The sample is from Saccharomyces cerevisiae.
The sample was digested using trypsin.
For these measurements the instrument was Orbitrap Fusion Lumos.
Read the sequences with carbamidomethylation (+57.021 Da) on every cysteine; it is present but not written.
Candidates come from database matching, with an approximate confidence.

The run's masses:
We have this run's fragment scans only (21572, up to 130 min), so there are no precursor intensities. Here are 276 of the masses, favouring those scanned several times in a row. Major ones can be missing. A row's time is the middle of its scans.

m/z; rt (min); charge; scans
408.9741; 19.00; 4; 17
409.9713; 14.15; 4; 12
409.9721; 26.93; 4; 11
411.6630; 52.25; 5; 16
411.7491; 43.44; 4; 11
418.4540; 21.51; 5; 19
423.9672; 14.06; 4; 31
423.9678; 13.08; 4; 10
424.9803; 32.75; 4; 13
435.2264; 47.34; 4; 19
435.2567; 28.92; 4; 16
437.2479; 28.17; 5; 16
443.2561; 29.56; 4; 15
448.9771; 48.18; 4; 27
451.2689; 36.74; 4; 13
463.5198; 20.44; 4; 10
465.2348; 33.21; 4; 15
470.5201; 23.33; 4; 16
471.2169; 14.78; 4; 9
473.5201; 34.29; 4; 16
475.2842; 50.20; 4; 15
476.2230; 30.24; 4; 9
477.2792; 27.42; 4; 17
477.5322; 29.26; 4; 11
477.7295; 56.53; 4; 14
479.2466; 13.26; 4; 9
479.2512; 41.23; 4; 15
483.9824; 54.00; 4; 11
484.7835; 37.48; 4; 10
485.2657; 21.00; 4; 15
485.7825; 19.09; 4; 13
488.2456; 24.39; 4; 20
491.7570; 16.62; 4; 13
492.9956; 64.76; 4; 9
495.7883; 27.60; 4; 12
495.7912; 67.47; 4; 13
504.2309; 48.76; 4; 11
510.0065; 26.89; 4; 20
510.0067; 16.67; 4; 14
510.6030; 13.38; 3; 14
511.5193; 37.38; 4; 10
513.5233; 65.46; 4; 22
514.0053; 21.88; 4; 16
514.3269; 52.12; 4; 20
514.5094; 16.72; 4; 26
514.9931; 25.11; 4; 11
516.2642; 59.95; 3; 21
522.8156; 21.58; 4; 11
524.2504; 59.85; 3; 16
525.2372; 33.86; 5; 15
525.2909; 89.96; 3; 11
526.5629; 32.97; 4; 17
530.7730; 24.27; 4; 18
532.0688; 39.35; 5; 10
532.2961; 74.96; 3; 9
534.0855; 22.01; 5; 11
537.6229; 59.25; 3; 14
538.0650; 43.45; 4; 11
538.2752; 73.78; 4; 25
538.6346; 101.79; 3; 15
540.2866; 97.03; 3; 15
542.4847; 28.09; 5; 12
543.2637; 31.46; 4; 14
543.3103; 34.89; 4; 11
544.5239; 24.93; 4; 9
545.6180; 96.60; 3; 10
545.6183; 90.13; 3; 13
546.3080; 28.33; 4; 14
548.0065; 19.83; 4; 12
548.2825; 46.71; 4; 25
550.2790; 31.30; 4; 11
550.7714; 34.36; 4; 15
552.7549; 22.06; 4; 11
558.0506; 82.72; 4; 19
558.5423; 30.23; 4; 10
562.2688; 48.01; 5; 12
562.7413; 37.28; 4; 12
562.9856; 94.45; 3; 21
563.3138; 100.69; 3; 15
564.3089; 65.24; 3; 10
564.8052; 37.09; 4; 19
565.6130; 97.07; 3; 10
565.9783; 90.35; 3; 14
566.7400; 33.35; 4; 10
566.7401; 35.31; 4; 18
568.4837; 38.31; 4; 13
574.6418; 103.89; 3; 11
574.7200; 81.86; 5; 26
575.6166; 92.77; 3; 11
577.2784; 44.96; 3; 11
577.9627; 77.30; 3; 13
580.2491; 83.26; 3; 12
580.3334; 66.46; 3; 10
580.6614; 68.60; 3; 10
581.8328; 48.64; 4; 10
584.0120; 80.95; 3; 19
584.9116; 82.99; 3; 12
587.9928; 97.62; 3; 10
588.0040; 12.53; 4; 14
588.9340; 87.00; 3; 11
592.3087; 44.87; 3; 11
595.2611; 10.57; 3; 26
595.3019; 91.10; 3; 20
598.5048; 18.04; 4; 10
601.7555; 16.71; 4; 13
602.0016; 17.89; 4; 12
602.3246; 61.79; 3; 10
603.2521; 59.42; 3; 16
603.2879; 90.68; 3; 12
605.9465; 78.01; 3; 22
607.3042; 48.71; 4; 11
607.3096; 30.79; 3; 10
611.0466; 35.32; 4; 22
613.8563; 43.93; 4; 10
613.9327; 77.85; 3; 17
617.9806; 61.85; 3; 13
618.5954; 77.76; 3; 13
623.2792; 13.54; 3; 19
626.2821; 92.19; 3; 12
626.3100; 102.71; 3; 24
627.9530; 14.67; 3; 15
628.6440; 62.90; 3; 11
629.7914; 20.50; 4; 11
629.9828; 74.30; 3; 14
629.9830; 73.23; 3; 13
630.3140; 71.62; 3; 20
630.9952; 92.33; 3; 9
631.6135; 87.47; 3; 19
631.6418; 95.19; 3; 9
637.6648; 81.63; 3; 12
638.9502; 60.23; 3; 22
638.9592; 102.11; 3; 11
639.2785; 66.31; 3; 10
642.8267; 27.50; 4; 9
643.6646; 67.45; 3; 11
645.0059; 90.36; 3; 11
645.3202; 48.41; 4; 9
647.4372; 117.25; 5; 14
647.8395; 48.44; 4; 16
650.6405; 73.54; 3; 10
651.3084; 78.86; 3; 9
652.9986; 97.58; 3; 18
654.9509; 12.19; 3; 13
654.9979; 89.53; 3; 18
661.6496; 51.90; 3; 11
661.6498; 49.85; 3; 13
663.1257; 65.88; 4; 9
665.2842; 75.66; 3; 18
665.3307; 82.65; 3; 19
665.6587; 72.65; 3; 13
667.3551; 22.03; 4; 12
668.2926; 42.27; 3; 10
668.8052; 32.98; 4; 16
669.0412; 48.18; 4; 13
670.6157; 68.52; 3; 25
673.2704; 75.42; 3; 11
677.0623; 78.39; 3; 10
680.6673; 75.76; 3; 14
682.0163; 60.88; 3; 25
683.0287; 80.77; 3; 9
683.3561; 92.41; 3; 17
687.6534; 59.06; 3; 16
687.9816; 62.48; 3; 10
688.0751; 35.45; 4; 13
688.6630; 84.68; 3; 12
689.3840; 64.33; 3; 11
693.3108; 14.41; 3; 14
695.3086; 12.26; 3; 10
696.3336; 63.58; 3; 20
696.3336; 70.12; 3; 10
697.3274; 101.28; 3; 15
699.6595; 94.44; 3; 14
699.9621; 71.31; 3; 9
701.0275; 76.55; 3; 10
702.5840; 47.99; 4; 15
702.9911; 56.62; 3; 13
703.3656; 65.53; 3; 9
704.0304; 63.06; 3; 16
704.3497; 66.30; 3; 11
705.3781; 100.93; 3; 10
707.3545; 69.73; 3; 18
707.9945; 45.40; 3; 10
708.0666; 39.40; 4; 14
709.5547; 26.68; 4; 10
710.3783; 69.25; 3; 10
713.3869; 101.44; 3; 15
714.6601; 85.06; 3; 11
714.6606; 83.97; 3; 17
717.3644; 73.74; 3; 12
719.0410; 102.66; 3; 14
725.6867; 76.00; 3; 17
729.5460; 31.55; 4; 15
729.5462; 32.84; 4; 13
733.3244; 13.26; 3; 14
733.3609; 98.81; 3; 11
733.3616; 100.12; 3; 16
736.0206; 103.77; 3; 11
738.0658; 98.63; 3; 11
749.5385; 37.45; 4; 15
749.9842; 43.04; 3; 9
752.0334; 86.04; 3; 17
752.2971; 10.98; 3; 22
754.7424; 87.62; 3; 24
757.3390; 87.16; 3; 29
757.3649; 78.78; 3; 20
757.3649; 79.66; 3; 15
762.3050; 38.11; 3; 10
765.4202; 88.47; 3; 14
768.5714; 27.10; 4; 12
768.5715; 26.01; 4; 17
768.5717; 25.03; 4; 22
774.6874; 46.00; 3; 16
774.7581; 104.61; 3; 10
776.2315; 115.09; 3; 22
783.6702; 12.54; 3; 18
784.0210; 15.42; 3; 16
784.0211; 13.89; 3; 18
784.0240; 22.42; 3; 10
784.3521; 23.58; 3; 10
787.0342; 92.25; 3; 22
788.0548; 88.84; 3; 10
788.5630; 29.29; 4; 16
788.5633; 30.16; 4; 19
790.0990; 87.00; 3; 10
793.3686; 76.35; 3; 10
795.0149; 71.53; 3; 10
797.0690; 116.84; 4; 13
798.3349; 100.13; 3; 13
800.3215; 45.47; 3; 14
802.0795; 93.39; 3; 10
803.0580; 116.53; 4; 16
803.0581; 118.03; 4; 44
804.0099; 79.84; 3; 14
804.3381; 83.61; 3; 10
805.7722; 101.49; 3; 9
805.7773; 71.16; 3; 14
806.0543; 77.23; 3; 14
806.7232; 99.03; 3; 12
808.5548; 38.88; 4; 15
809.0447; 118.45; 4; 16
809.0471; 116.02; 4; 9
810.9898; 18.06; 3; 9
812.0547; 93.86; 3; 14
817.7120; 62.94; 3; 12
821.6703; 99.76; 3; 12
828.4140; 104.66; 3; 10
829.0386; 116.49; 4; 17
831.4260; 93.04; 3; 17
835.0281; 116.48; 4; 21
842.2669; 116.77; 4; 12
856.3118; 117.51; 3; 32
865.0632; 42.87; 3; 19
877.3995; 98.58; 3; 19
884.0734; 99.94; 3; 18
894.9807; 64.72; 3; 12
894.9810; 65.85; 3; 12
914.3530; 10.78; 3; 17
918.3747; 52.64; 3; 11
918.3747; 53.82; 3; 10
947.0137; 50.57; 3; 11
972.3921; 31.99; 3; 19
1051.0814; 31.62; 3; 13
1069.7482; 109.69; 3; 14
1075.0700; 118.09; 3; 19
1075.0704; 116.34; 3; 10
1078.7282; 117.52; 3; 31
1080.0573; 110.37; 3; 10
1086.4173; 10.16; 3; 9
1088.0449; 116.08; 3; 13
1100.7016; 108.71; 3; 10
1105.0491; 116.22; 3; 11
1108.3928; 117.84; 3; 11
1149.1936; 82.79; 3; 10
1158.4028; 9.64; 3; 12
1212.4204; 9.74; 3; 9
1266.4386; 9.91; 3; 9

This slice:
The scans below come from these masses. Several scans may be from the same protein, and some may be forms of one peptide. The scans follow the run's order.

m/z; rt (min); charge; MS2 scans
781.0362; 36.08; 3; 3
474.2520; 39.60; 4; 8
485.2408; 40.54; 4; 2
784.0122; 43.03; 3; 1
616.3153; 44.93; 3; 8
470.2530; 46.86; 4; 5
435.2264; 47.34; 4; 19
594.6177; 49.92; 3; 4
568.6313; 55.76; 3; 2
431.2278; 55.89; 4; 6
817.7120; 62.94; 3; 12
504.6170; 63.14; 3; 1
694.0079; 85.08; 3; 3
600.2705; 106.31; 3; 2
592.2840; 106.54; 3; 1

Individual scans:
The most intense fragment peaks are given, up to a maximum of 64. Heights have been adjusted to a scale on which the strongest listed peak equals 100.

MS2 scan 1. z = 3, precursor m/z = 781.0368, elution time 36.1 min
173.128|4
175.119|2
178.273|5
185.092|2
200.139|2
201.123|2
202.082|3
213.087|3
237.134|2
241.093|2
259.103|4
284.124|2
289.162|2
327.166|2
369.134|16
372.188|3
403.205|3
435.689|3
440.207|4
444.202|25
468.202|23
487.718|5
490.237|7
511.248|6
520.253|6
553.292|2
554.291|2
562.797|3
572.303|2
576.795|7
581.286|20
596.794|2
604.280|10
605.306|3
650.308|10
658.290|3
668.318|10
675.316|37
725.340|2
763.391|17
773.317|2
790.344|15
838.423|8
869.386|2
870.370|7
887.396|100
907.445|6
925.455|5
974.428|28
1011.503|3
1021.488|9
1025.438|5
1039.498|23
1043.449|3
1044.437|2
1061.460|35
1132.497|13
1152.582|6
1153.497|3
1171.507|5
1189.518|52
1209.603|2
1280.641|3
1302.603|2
Best match: ACHVISIGSNIGASSPDANSNNR
Confidence: 99%
Explained peaks:
173.128: IS-CO internal
175.119: y1
185.092: SP internal
201.123: IS internal
202.082: SN internal
213.087: PD internal
237.134: HV internal
241.093: GSN-H2O internal
259.103: GSN internal
284.124: PDA internal
289.162: y2
369.134: b3
372.188: IGSN internal
403.205: y3
435.689: y8-NH3++
440.207: a4
444.202: y8++
468.202: b4
487.718: y9++
490.237: y4
511.248: b10-H2O++
520.253: b10++
553.292: a5
576.795: b11++
581.286: b5
596.794: b12-NH3++
604.280: y5
605.306: b12++
650.308: b6-H2O
658.290: y6-NH3
668.318: b6
675.316: y6
763.391: b7-H2O
773.317: y7-NH3
790.344: y7
838.423: b8
869.386: y8-H2O
870.370: y8-NH3
887.396: y8
907.445: b9-H2O
925.455: b9
974.428: y9
1011.503: a10
1021.488: b10-H2O
1039.498: b10
1043.449: y10-H2O
1044.437: y10-NH3
1061.460: y10
1132.497: y11
1152.582: b11
1171.507: y12-H2O
1189.518: y12
1209.603: b12
1280.641: b13
1302.603: y13

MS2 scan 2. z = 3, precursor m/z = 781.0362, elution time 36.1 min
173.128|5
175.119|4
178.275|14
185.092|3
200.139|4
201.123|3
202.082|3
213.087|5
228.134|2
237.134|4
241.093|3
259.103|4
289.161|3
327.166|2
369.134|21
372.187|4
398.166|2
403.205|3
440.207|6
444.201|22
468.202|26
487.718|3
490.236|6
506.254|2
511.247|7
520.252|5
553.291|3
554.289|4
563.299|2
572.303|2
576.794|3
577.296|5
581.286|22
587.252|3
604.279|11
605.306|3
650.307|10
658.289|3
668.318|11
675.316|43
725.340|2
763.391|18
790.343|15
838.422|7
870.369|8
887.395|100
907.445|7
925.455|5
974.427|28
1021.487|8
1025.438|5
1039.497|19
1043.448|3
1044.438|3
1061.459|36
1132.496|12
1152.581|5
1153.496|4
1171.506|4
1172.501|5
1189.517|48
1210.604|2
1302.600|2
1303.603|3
The same precursor as scan 1 and at about the same time. Recurring here: scan 1's y8, y8++, y9, y9++, y10, y11, y12 and y13.
Best match: ACHVISIGSNIGASSPDANSNNR
Confidence: 99%
Explained peaks:
173.128: IS-CO internal
175.119: y1
185.092: SP internal
200.139: NI-CO internal
201.123: IS internal
202.082: SN internal
213.087: PD internal
228.134: NI internal
237.134: HV internal
241.093: GSN-H2O internal
259.103: GSN internal
289.161: y2
369.134: b3
372.187: IGSN internal
398.166: PDAN internal
403.205: y3
440.207: a4
444.201: y8++
468.202: b4
487.718: y9++
490.236: y4
511.247: b10-H2O++
520.252: b10++
553.291: a5
576.794: b11++
581.286: b5
587.252: y5-NH3
604.279: y5
605.306: b12++
650.307: b6-H2O
658.289: y6-NH3
668.318: b6
675.316: y6
763.391: b7-H2O
790.343: y7
838.422: b8
870.369: y8-NH3
887.395: y8
907.445: b9-H2O
925.455: b9
974.427: y9
1021.487: b10-H2O
1039.497: b10
1043.448: y10-H2O
1044.438: y10-NH3
1061.459: y10
1132.496: y11
1152.581: b11
1171.506: y12-H2O
1172.501: y12-NH3
1189.517: y12
1302.600: y13
1303.603: y13 isotope

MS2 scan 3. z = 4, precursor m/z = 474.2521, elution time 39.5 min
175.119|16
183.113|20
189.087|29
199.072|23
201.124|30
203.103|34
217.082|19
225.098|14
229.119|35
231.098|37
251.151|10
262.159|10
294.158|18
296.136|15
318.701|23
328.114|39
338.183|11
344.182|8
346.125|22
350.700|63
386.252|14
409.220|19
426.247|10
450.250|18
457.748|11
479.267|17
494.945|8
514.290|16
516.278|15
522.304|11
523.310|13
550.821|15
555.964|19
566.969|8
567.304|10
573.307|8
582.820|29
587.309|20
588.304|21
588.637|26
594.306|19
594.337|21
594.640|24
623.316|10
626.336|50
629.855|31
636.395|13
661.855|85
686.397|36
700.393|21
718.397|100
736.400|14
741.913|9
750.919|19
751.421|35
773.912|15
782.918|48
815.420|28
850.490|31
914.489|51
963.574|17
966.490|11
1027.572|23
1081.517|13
Best match: IDTELASHIVDLHM(+15.99)KR
Confidence: 99%
Explained peaks:
175.119: y1
189.087: DT-CO internal
199.072: DT-H2O internal
201.124: a2
203.103: TE-CO internal
217.082: DT internal
225.098: SH internal
229.119: b2
231.098: TE internal
251.151: HI internal
262.159: y4-CH4SO++
294.158: y4++
296.136: ASH internal
318.701: y5-CH4SO++
328.114: DTE-H2O internal
338.183: SHI internal
344.182: TEL internal
346.125: DTE internal
350.700: y5++
386.252: y3-CH4SO
409.220: LASH internal
450.250: y3
457.748: y7++
479.267: y12+++
514.290: y8++
523.310: y4-CH4SO
550.821: y9-CH4SO++
555.964: y14+++
582.820: y9++
587.309: y4
594.306: y15+++
594.337: y10-CH4SO++
594.640: y15+++ isotope
626.336: y10++
629.855: y11-CH4SO++
636.395: y5-CH4SO
661.855: y11++
686.397: y12-CH4SO++
700.393: y5
718.397: y12++
750.919: y13-CH4SO++
751.421: y6-CH4SO
773.912: y13-H2O++
782.918: y13++
815.420: y6
850.490: y7-CH4SO
914.489: y7
963.574: y8-CH4SO
1027.572: y8

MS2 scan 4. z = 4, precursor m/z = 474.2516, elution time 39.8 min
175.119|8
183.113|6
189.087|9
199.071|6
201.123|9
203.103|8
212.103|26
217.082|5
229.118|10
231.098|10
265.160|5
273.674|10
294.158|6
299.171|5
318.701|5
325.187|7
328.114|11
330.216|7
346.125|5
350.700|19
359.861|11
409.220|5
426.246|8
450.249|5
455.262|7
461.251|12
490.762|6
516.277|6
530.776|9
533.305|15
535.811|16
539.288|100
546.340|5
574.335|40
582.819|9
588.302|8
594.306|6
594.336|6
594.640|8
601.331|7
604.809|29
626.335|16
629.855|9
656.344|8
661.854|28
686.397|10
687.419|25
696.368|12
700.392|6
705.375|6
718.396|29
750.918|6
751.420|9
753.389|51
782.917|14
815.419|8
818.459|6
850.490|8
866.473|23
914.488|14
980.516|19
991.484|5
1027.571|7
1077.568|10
Same precursor as scan 3 and at about the same time. The peaks in common include scan 3's y7, y8, y9++, y10++, y11++, y12++, y13++ and y15+++.
Best match: IDTELASHIVDLHM(+15.99)KR
Confidence: 99%
Explained peaks:
175.119: y1
201.123: a2
229.118: b2
294.158: y4++
318.701: y5-CH4SO++
328.114: DTE-H2O internal
346.125: DTE internal
350.700: y5++
409.220: LASH internal
450.249: y3
582.819: y9++
594.306: y15+++
594.336: y10-CH4SO++
594.640: y15+++ isotope
626.335: y10++
629.855: y11-CH4SO++
661.854: y11++
686.397: y12-CH4SO++
700.392: y5
718.396: y12++
750.918: y13-CH4SO++
751.420: y6-CH4SO
782.917: y13++
815.419: y6
850.490: y7-CH4SO
914.488: y7
1027.571: y8

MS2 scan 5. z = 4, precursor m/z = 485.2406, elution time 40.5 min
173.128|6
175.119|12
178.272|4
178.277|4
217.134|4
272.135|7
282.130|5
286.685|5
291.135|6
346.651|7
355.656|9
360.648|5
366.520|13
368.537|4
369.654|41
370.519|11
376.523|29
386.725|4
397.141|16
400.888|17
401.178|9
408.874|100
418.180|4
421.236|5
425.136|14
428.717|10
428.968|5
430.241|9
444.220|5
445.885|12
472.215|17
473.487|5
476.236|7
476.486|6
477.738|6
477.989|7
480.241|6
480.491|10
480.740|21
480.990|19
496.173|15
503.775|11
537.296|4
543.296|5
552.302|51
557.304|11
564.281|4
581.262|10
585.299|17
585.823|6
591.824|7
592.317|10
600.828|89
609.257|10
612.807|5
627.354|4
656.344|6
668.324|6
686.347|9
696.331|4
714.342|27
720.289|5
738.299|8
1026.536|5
Best match: RDEAIEPPFSAEQLRR plus an aluminium ion in place of three protons (+23.958 Da), site not determined
Confidence: 90%
Explained peaks:
175.119: y1
272.135: b2
286.685: y4++
360.648: b6-H2O++
368.537: y9+++
369.654: b6++
386.725: y6++
400.888: y10+++
401.178: b3
418.180: b7++
421.236: y7-H2O++
430.241: y7++
444.220: a4
472.215: b4
480.740: precursor-H2O++++
480.990: precursor-H2O++++ isotope
503.775: y8++
543.296: y9-H2O++
552.302: y9++
557.304: a5
585.299: b5
591.824: y10-H2O++
592.317: y10-NH3++
600.828: y10++
668.324: y11-H2O++
720.289: b6-H2O
738.299: b6

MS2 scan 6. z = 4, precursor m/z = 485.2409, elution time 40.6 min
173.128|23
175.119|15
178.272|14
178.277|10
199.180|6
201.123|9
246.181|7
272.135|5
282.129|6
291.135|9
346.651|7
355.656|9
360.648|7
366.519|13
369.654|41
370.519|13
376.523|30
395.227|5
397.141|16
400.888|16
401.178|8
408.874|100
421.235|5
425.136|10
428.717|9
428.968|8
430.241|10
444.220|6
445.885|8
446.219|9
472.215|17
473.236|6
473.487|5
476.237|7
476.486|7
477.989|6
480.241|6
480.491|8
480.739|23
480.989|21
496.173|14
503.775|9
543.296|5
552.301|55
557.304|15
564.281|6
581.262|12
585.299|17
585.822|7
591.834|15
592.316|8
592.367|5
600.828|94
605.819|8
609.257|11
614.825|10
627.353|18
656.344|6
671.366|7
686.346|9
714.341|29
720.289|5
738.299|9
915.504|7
The same precursor as scan 5 and at about the same time. A modification may sit on another residue here, which would move the fragments between the two sites. Shared peaks include that scan's b6, b6++, y1, y7++, y8++, y9++, y10++ and y10+++.
Best match: RDEAIEPPFSAEQLRR with an aluminium ion in place of three protons (+23.958 Da); the site is not settled
Confidence: 90%
Explained peaks:
175.119: y1
272.135: b2
360.648: b6-H2O++
369.654: b6++
397.141: a3
400.888: y10+++
421.235: y7-H2O++
425.136: b3
430.241: y7++
446.219: y15++++
480.739: precursor-H2O++++
480.989: precursor-NH3++++
496.173: b4
503.775: y8++
543.296: y9-H2O++
552.301: y9++
581.262: a5
592.316: y10-NH3++
600.828: y10++
609.257: b5
656.344: y11-H2O++
720.289: b6-H2O
738.299: b6

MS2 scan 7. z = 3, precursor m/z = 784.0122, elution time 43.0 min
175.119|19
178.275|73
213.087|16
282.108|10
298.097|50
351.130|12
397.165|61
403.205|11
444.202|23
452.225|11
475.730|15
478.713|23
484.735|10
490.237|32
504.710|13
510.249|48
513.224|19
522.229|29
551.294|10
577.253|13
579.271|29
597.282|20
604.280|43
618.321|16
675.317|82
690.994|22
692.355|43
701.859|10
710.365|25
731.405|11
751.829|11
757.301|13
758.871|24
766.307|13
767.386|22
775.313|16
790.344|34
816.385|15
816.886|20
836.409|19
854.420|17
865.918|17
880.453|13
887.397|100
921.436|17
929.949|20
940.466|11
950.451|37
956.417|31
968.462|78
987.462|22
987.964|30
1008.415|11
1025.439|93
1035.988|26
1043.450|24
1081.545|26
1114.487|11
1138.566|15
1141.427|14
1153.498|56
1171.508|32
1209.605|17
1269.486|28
Compared with scan 1, the neutral mass is about 8.93 Da heavier. Recurring here: scan 1's y1, y3, y4, y5, y6, y7, y8 and y8++. Shifted by that mass: scan 1's y11 to 1141.427 (y10 here).
Best match: CHVISIGSNIGASS(+79.97)PDANSNNR
Confidence: 98%
Explained peaks:
175.119: y1
213.087: PD internal
298.097: b2
397.165: b3
403.205: y3
444.202: y8++
475.730: b9-H2O++
478.713: y9-H3PO4++
484.735: b9++
490.237: y4
510.249: b4
522.229: y10-H3PO4++
579.271: b5-H2O
597.282: b5
604.280: y5
675.317: y6
692.355: b6-H2O
710.365: b6
767.386: b7
790.344: y7
836.409: b8-H2O
854.420: b8
887.397: y8
940.466: a9
950.451: b9-H2O
956.417: y9-H3PO4
968.462: b9
1043.450: y10-H3PO4
1081.545: b10
1114.487: y11-H3PO4
1138.566: b11
1141.427: y10
1171.508: y12-H3PO4
1209.605: b12
1269.486: y12

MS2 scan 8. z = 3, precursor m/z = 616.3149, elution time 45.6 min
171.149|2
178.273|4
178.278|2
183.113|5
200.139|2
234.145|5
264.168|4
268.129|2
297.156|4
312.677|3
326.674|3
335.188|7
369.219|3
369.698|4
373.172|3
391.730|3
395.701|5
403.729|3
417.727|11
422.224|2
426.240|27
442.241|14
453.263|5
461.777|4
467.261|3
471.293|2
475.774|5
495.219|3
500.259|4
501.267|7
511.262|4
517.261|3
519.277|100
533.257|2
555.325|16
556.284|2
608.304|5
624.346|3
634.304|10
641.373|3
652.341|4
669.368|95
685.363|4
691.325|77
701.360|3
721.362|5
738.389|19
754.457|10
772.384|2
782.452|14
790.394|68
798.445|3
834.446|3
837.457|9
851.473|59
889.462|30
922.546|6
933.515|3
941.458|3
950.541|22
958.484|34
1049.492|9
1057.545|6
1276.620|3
Best match: not identified

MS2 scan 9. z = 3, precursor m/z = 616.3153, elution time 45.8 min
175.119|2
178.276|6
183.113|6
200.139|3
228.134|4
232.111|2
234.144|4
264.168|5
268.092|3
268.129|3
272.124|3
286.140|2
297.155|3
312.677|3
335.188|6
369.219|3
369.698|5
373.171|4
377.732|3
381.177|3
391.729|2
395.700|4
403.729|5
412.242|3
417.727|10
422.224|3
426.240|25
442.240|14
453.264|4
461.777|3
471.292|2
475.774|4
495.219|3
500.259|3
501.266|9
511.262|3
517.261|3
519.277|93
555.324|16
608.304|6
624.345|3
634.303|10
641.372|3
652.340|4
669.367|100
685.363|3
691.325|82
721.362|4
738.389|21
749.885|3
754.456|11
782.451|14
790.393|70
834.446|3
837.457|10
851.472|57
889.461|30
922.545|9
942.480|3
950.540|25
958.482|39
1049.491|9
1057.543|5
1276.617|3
Best match: unknown

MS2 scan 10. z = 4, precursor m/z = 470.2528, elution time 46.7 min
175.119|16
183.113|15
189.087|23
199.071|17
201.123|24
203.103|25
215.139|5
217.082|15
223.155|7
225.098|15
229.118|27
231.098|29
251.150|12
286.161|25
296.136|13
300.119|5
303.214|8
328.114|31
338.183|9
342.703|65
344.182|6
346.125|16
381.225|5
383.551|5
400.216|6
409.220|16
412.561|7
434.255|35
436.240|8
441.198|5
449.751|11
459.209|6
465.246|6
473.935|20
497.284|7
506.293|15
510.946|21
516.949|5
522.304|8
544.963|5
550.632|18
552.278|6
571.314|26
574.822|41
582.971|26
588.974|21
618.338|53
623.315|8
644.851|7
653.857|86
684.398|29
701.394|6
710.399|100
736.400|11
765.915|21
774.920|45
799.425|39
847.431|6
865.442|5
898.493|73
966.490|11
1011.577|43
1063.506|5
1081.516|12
Compared with scan 4, the neutral mass is about 16.00 Da lighter. Recurring here: scan 4's b2 and y1. Shifted by that mass, divided by the ion's charge: scan 4's y3 to 434.255, y4++ to 286.161, y5 to 684.398, y5++ to 342.703, y6 to 799.425.
Best match: IDTELASHIVDLHMKR
Confidence: 99%
Explained peaks:
175.119: y1
189.087: DT-CO internal
199.071: DT-H2O internal
201.123: a2
203.103: TE-CO internal
217.082: DT internal
223.155: HI-CO internal
225.098: SH internal
229.118: b2
231.098: TE internal
251.150: HI internal
286.161: y4++
296.136: ASH internal
303.214: y2
328.114: DTE-H2O internal
338.183: SHI internal
342.703: y5++
344.182: TEL internal
346.125: DTE internal
383.551: y9+++
400.216: y6++
409.220: LASH internal
412.561: y10+++
434.255: y3
436.240: y11+++
441.198: b4-H2O
449.751: y7++
459.209: b4
465.246: HIVD internal
473.935: y12+++
497.284: y8-H2O++
506.293: y8++
516.949: y13+++
550.632: y14+++
571.314: y4
574.822: y9++
588.974: y15+++
618.338: y10++
644.851: y11-H2O++
653.857: y11++
684.398: y5
701.394: y12-H2O++
710.399: y12++
765.915: y13-H2O++
774.920: y13++
799.425: y6
898.493: y7
1011.577: y8

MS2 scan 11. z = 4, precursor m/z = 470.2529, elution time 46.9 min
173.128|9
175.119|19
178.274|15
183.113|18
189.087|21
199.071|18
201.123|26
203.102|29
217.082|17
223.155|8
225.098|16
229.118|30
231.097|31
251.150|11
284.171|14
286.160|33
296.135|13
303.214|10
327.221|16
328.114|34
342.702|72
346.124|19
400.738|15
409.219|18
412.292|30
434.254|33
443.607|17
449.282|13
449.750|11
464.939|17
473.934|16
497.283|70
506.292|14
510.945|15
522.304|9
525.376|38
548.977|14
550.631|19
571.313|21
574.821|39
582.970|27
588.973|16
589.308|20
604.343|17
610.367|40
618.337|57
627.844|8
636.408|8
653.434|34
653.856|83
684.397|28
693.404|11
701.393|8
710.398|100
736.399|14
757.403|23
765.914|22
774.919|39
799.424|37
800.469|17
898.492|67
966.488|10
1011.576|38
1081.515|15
The same precursor as scan 10 and at about the same time. Shared peaks include scan 10's y9++, y10++, y11++, y12++, y12+++, y13++, y14+++ and y15+++.
Best match: IDTELASHIVDLHMKR
Confidence: 99%
Explained peaks:
175.119: y1
189.087: DT-CO internal
199.071: DT-H2O internal
201.123: a2
203.102: TE-CO internal
217.082: DT internal
223.155: HI-CO internal
225.098: SH internal
229.118: b2
231.097: TE internal
251.150: HI internal
286.160: y4++
296.135: ASH internal
303.214: y2
328.114: DTE-H2O internal
342.702: y5++
346.124: DTE internal
409.219: LASH internal
434.254: y3
449.750: y7++
473.934: y12+++
497.283: y8-H2O++
506.292: y8++
550.631: y14+++
571.313: y4
574.821: y9++
588.973: y15+++
589.308: y15+++ isotope
618.337: y10++
653.856: y11++
684.397: y5
701.393: y12-H2O++
710.398: y12++
765.914: y13-H2O++
774.919: y13++
799.424: y6
898.492: y7
1011.576: y8

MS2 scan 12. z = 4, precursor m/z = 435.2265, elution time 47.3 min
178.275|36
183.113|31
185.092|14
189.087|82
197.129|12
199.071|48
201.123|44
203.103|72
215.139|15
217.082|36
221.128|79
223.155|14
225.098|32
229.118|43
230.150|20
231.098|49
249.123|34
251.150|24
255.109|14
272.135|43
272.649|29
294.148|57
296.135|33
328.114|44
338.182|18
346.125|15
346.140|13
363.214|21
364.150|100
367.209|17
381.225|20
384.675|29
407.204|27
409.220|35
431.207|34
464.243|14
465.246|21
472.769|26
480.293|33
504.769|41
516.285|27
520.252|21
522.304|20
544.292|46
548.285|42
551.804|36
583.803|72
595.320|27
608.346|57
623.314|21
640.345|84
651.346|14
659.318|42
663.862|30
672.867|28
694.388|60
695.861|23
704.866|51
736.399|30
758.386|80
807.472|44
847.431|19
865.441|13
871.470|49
Relative to scan 4, the neutral mass is about 156.10 Da lighter. Shared peaks include scan 4's b2. Shifted by that mass, divided by the ion's charge: scan 4's y3 to 294.148 (y2 here), y5 to 544.292 (y4 here), y5++ to 272.649 (y4++ here), y6 to 659.318 (y5 here), y7 to 758.386 (y6 here).
Best match: IDTELASHIVDLHM(+15.99)K
Confidence: 99%
Explained peaks:
201.123: a2
229.118: b2
230.150: y2-CH4SO
272.649: y4++
294.148: y2
296.135: ASH internal
328.114: DTE-H2O internal
338.182: SHI internal
346.125: DTE internal
367.209: y3-CH4SO
409.220: LASH internal
431.207: y3
465.246: HIVD internal
472.769: y8-CH4SO++
480.293: y4-CH4SO
504.769: y8++
516.285: y9-CH4SO++
544.292: y4
548.285: y9++
551.804: y10-CH4SO++
583.803: y10++
595.320: y5-CH4SO
608.346: y11-CH4SO++
640.345: y11++
659.318: y5
672.867: y12-CH4SO++
694.388: y6-CH4SO
695.861: y12-H2O++
704.866: y12++
758.386: y6
807.472: y7-CH4SO
871.470: y7

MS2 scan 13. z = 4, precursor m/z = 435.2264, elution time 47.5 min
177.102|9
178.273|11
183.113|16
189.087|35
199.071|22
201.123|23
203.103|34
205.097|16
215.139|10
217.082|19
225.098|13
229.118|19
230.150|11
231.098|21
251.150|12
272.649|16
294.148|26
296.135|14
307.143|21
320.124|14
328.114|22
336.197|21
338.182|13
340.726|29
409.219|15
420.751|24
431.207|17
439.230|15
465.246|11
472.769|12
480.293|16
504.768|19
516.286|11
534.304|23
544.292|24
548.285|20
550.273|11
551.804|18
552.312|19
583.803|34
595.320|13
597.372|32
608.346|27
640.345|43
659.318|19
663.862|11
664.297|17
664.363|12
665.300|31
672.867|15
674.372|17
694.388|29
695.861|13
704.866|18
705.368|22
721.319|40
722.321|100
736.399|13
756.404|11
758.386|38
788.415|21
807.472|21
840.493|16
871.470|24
Same precursor as scan 12 and at about the same time. Shared peaks include that scan's y5, y6, y7, y8++, y9++, y10++, y11++ and y12++.
Best match: IDTELASHIVDLHM(+15.99)K
Confidence: 99%
Explained peaks:
201.123: a2
229.118: b2
230.150: y2-CH4SO
272.649: y4++
294.148: y2
296.135: ASH internal
338.182: SHI internal
409.219: LASH internal
431.207: y3
465.246: HIVD internal
472.769: y8-CH4SO++
480.293: y4-CH4SO
504.768: y8++
516.286: y9-CH4SO++
544.292: y4
548.285: y9++
551.804: y10-CH4SO++
583.803: y10++
595.320: y5-CH4SO
608.346: y11-CH4SO++
640.345: y11++
659.318: y5
672.867: y12-CH4SO++
694.388: y6-CH4SO
695.861: y12-H2O++
704.866: y12++
705.368: y12++ isotope
758.386: y6
807.472: y7-CH4SO
871.470: y7

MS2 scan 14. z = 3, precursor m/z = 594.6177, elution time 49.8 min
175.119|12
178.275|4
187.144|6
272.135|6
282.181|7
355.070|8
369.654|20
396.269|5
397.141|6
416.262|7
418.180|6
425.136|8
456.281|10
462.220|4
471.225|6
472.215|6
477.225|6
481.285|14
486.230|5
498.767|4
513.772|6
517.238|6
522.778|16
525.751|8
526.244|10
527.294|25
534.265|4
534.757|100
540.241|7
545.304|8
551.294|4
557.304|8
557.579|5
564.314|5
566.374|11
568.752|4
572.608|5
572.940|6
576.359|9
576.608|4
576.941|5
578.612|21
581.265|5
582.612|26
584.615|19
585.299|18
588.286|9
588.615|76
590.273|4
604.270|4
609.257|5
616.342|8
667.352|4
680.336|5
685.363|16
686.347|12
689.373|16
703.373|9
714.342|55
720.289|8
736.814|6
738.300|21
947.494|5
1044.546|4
Relative to scan 5, this peptide measures about 156.10 Da lighter. Shared peaks include that scan's b2, b4, b5, b6, b6++, b7++ and y1. Shifted by that mass, divided by the ion's charge: that scan's y10++ to 522.778 (y9++ here).
Best match: RDEAIEPPFSAEQLR and an aluminium ion in place of three protons (+23.958 Da), position not fixed by the fragments
Confidence: 90%
Explained peaks:
175.119: y1
272.135: b2
369.654: b6++
416.262: y3
418.180: b7++
472.215: b4
513.772: y9-H2O++
522.778: y9++
527.294: y4-H2O
540.241: b9++
545.304: y4
557.304: a5
585.299: b5
588.615: precursor-H2O+++
590.273: y10-H2O++
616.342: y5
685.363: y6-H2O
686.347: y6-NH3
703.373: y6
720.289: b6-H2O
738.300: b6
947.494: y8
1044.546: y9

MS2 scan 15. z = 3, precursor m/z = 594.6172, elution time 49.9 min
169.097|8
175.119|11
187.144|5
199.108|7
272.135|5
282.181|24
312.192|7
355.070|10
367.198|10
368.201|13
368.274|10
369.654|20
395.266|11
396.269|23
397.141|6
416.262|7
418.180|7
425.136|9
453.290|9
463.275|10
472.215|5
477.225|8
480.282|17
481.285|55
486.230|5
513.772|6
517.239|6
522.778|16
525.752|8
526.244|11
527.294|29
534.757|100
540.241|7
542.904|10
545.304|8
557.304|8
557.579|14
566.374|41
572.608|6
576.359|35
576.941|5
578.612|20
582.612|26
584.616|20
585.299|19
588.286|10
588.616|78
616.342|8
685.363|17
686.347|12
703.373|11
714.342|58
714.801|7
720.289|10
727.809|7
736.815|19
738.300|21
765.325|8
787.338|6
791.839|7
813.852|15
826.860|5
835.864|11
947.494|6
Same precursor as scan 14 and at about the same time. Shared peaks include that scan's b9++, y1, y3, y4, y5, y6, y8 and y9++.
Best match: RDEAIEPPFSAEQLR with an aluminium ion in place of three protons (+23.958 Da); the site is not settled
Confidence: 90%
Explained peaks:
175.119: y1
272.135: b2
369.654: b6++
416.262: y3
418.180: b7++
472.215: b4
513.772: y9-H2O++
522.778: y9++
527.294: y4-H2O
540.241: b9++
545.304: y4
557.304: a5
585.299: b5
588.616: precursor-H2O+++
616.342: y5
685.363: y6-H2O
686.347: y6-NH3
703.373: y6
720.289: b6-H2O
738.300: b6
947.494: y8

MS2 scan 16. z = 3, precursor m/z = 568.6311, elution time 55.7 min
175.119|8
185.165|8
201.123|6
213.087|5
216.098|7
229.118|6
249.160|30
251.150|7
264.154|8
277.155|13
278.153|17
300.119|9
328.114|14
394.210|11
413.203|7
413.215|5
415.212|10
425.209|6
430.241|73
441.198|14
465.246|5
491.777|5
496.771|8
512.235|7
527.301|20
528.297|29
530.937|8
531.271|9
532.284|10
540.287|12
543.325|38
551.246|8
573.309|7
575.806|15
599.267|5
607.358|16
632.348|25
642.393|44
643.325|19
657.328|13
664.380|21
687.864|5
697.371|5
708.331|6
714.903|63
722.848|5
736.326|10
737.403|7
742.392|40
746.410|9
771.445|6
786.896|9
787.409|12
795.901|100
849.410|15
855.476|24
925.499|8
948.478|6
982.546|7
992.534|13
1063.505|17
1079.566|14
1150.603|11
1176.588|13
Relative to scan 10, this peptide measures about 174.11 Da lighter. Recurring here: that scan's b2. Moved by the same mass, divided by the ion's charge: scan 10's y13++ to 687.864 (y12++ here), y15+++ to 530.937 (y14+++ here).
Best match: IDTE(-18.01)LASHIVDLHMK
Confidence: 65%
Lower-ranked matches: IDT(-18.01)ELASHIVDLHMK, probability 20%
Explained peaks (best match):
201.123: a2
213.087: TE(-18.01) internal
229.118: b2
251.150: HI internal
278.153: y2
328.114: DTE(-18.01) internal
413.203: a4
415.212: y3
425.209: b8++
441.198: b4
465.246: HIVD internal
496.771: y8++
528.297: y4
530.937: y14+++
531.271: y14+++ isotope
540.287: y9++
575.806: y10++
632.348: y11++
643.325: y5
687.864: y12++
742.392: y6
786.896: y14-H2O++
795.901: y14++
849.410: b8
855.476: y7
992.534: y8
1079.566: y9
1150.603: y10
1176.588: b11

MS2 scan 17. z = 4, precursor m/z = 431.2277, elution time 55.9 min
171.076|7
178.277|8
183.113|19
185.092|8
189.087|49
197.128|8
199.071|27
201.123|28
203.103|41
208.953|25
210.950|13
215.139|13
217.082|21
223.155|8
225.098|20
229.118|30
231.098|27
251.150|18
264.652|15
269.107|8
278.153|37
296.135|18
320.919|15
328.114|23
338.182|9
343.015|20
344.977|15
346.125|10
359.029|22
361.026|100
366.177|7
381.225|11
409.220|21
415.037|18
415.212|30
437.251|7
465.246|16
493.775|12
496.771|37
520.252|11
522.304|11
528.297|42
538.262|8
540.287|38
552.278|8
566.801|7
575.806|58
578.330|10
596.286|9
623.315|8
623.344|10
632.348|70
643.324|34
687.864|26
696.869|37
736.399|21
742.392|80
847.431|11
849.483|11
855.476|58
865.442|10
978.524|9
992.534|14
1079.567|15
Relative to scan 13, the neutral mass is about 15.99 Da lighter. Recurring here: scan 13's b2. Shifted by that mass, divided by the ion's charge: that scan's y2 to 278.153, y3 to 415.212, y4 to 528.297, y4++ to 264.652, y6 to 742.392.
Best match: IDTELASHIVDLHMK
Confidence: 99%
Explained peaks:
189.087: DT-CO internal
199.071: DT-H2O internal
201.123: a2
203.103: TE-CO internal
217.082: DT internal
223.155: HI-CO internal
225.098: SH internal
229.118: b2
231.098: TE internal
251.150: HI internal
264.652: y4++
269.107: HM internal
278.153: y2
296.135: ASH internal
328.114: DTE-H2O internal
338.182: SHI internal
346.125: DTE internal
366.177: DLH internal
409.220: LASH internal
415.212: y3
437.251: SHIV internal
465.246: HIVD internal
496.771: y8++
528.297: y4
540.287: b10++
566.801: y10-H2O++
575.806: y10++
623.344: y11-H2O++
632.348: y11++
643.324: b6
687.864: y12-H2O++
696.869: y12++
742.392: y6
855.476: y7
992.534: y8
1079.567: b10

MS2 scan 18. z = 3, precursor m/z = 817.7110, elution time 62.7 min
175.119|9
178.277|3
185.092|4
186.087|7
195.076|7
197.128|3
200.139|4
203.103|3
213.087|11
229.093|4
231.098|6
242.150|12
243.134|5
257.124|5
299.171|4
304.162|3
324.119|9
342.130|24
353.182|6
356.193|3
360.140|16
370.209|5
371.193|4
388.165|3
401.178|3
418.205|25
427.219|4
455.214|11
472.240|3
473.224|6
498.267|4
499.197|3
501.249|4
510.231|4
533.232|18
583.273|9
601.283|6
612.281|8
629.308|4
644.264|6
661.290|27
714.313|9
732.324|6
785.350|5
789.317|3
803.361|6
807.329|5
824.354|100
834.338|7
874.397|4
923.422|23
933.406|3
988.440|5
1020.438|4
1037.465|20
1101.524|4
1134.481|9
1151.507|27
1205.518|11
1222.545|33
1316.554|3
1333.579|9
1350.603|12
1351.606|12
Best match: ETELQMAANLQANNVYQDNER
Confidence: 99%
Explained peaks:
175.119: y1
186.087: AN internal
203.103: a2
213.087: b2-H2O
229.093: NN internal
231.098: b2
242.150: LQ internal
243.134: EL internal
257.124: AAN internal
299.171: ANL internal
304.162: y2
342.130: b3-H2O
353.182: ELQ-H2O internal
356.193: NLQ internal
360.140: b3
370.209: AANL internal
371.193: ELQ internal
388.165: MAAN internal
401.178: y3-NH3
418.205: y3
455.214: b4-H2O
472.240: TELQ internal
473.224: b4
510.231: y8-H2O++
533.232: y4
583.273: b5-H2O
601.283: b5
644.264: y5-NH3
661.290: y5
714.313: b6-H2O
732.324: b6
785.350: b7-H2O
803.361: b7
807.329: y6-NH3
824.354: y6
874.397: b8
923.422: y7
988.440: b9
1020.438: y8-NH3
1037.465: y8
1101.524: b10
1134.481: y9-NH3
1151.507: y9
1205.518: y10-NH3
1222.545: y10
1333.579: y11-NH3
1350.603: y11
1351.606: y11 isotope

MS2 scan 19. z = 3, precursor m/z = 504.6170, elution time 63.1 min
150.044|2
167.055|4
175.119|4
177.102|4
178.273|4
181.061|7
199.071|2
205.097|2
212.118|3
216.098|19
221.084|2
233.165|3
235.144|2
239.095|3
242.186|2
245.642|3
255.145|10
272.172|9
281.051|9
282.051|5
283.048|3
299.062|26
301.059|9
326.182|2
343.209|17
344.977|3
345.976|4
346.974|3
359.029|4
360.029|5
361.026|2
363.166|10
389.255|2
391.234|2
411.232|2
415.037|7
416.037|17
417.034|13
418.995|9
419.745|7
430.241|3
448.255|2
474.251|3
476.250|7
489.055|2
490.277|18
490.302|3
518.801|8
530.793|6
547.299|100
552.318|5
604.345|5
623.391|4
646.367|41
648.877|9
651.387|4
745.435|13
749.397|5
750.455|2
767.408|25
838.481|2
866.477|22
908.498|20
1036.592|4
Best match: SQFLKYVVGFAPR
Confidence: 99%
Explained peaks:
175.119: y1
177.102: GF-CO internal
199.071: b2-NH3
205.097: GF internal
216.098: b2
242.186: LK internal
245.642: y4++
255.145: y2-NH3
272.172: y2
326.182: y3-NH3
343.209: y3
363.166: b3
389.255: FLK internal
391.234: KYV internal
448.255: a4
476.250: b4
490.277: y4
490.302: KYVV internal
518.801: y9++
547.299: y5
552.318: FLKY internal
604.345: b5
646.367: y6
648.877: y11++
745.435: y7
749.397: b6-H2O
767.408: b6
838.481: a7
866.477: b7
908.498: y8
1036.592: y9

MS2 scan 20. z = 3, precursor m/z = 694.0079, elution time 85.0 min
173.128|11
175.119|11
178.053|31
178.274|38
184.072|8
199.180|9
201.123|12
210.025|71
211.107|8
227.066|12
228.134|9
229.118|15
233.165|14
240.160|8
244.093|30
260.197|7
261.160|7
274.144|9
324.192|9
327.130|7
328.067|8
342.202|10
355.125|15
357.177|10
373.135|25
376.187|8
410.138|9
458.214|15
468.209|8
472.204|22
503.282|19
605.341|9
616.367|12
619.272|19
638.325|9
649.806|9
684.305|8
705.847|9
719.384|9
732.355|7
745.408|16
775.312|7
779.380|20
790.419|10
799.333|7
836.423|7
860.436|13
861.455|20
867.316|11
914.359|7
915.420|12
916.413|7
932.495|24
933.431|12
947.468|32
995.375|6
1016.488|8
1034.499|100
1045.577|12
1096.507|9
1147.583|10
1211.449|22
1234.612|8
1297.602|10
Best match: DQEVFLNSLSSDEINELK
Confidence: 99%
Explained peaks:
173.128: SL-CO internal
201.123: SL internal
211.107: EV-H2O internal
227.066: b2-NH3
228.134: LN internal
229.118: EV internal
233.165: FL-CO internal
244.093: b2
260.197: y2
261.160: FL internal
355.125: b3-H2O
357.177: QEV internal
373.135: b3
376.187: EVF internal
472.204: b4
503.282: y4
616.367: y5
619.272: b5
732.355: b6
745.408: y6
860.436: y7
915.420: b8-H2O
916.413: b8-NH3
933.431: b8
947.468: y8
1016.488: y9-H2O
1034.499: y9
1147.583: y10
1234.612: y11

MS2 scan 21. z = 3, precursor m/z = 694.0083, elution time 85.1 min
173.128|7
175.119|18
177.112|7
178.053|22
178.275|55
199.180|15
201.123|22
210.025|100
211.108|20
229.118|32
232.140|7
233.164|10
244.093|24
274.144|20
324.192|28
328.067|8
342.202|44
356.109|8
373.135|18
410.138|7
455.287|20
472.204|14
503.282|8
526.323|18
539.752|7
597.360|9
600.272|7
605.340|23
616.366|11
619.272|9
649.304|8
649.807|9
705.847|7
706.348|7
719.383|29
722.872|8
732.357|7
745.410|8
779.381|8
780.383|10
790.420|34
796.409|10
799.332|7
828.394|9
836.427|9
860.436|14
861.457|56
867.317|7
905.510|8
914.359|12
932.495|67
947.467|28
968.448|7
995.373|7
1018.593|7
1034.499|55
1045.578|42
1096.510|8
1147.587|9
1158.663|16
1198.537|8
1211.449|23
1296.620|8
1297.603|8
Same precursor as scan 20 and at about the same time. The peaks in common include that scan's b6, y4, y5, y6, y7, y8, y9 and y10.
Best match: DQEVFLNSLSSDEINELK
Confidence: 99%
Explained peaks:
244.093: b2
356.109: b3-NH3
373.135: b3
472.204: b4
503.282: y4
616.366: y5
619.272: b5
732.357: b6
745.410: y6
828.394: b7-H2O
860.436: y7
947.467: y8
1034.499: y9
1147.587: y10

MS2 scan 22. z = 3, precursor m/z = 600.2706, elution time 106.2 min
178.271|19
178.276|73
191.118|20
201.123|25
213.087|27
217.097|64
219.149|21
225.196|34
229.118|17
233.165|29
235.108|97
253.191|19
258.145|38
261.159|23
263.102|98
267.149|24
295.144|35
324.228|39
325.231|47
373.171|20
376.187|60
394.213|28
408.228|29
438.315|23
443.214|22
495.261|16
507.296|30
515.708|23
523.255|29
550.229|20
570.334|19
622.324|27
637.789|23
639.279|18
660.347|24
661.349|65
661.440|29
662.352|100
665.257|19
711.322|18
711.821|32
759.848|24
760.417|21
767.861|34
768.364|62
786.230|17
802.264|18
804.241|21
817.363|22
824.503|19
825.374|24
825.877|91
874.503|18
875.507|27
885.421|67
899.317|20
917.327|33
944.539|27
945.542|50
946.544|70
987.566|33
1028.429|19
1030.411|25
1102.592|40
Best match: FDLFFVILDDCNEK plus an aluminium ion in place of three protons (+23.958 Da), site not determined
Confidence: 90%
Explained peaks:
235.108: a2
258.145: y2-H2O
263.102: b2
373.171: y3-NH3
376.187: b3
394.213: FFV internal
408.228: LFF internal
495.261: a4
507.296: LFFV internal
515.708: y8++
523.255: b4
550.229: y4
665.257: y5
759.848: y12-H2O++
786.230: y6-H2O
804.241: y6
817.363: y13-H2O++
899.317: y7-H2O
917.327: y7
1030.411: y8

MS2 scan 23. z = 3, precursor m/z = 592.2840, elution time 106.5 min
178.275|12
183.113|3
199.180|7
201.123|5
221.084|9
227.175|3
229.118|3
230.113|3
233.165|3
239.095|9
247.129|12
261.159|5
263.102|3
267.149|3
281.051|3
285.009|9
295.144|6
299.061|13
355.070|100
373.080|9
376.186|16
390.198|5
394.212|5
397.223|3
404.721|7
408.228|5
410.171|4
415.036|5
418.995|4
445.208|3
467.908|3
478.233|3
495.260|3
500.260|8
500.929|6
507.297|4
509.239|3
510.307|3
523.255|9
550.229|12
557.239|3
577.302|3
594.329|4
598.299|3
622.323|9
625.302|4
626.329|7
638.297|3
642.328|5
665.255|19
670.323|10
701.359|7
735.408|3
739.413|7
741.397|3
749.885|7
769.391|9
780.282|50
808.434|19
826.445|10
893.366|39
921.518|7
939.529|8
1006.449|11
Compared with scan 22, this peptide measures about 23.96 Da lighter. Recurring here: that scan's b2, b3, b4, y4 and y5. Shifted by that mass: that scan's y6 to 780.282, y7 to 893.366, y8 to 1006.449.
Best match: FDLFFVILDDCNEK
Confidence: 99%
Explained peaks:
263.102: b2
376.186: b3
390.198: y3
394.212: FFV internal
408.228: LFF internal
495.260: a4
507.297: LFFV internal
523.255: b4
550.229: y4
642.328: a5
665.255: y5
670.323: b5
741.397: a6
769.391: b6
780.282: y6
893.366: y7
1006.449: y8

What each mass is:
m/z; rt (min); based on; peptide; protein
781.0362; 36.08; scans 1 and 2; ACHVISIGSNIGASSPDANSNNR; MCM6
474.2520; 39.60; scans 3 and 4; IDTELASHIVDLHM(+15.99)KR; MCM6
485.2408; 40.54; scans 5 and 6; RDEAIEPPFSAEQLRR with an aluminium ion in place of three protons (+23.958 Da); the site is not settled; MCM6
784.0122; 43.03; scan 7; CHVISIGSNIGASS(+79.97)PDANSNNR; MCM6
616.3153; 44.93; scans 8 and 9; no label; -
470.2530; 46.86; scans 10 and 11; IDTELASHIVDLHMKR; MCM6
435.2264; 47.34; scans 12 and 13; IDTELASHIVDLHM(+15.99)K; MCM6
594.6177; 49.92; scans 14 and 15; RDEAIEPPFSAEQLR with an aluminium ion in place of three protons (+23.958 Da) (unlocalised); MCM6
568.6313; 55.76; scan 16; IDTE(-18.01)LASHIVDLHMK (site uncertain); MCM6
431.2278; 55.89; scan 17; IDTELASHIVDLHMK; MCM6
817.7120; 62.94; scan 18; ETELQMAANLQANNVYQDNER; MCM6
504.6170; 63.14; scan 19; SQFLKYVVGFAPR; MCM6
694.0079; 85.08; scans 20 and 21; DQEVFLNSLSSDEINELK; MCM6
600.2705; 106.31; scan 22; FDLFFVILDDCNEK + an aluminium ion in place of three protons (+23.958 Da) (site open); MCM6
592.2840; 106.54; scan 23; FDLFFVILDDCNEK; MCM6

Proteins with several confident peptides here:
- Scans 1, 2, 3, 4, 5, 6, 7, 10, 11, 12, 13, 14, 15, 16, 17, 18, 19, 20, 21, 22 and 23: 10 peptides of DNA replication licensing factor MCM6 (MCM6, P53091). These scans cover residues 456-517, 582-594 and 709-753 of its 1017 residues.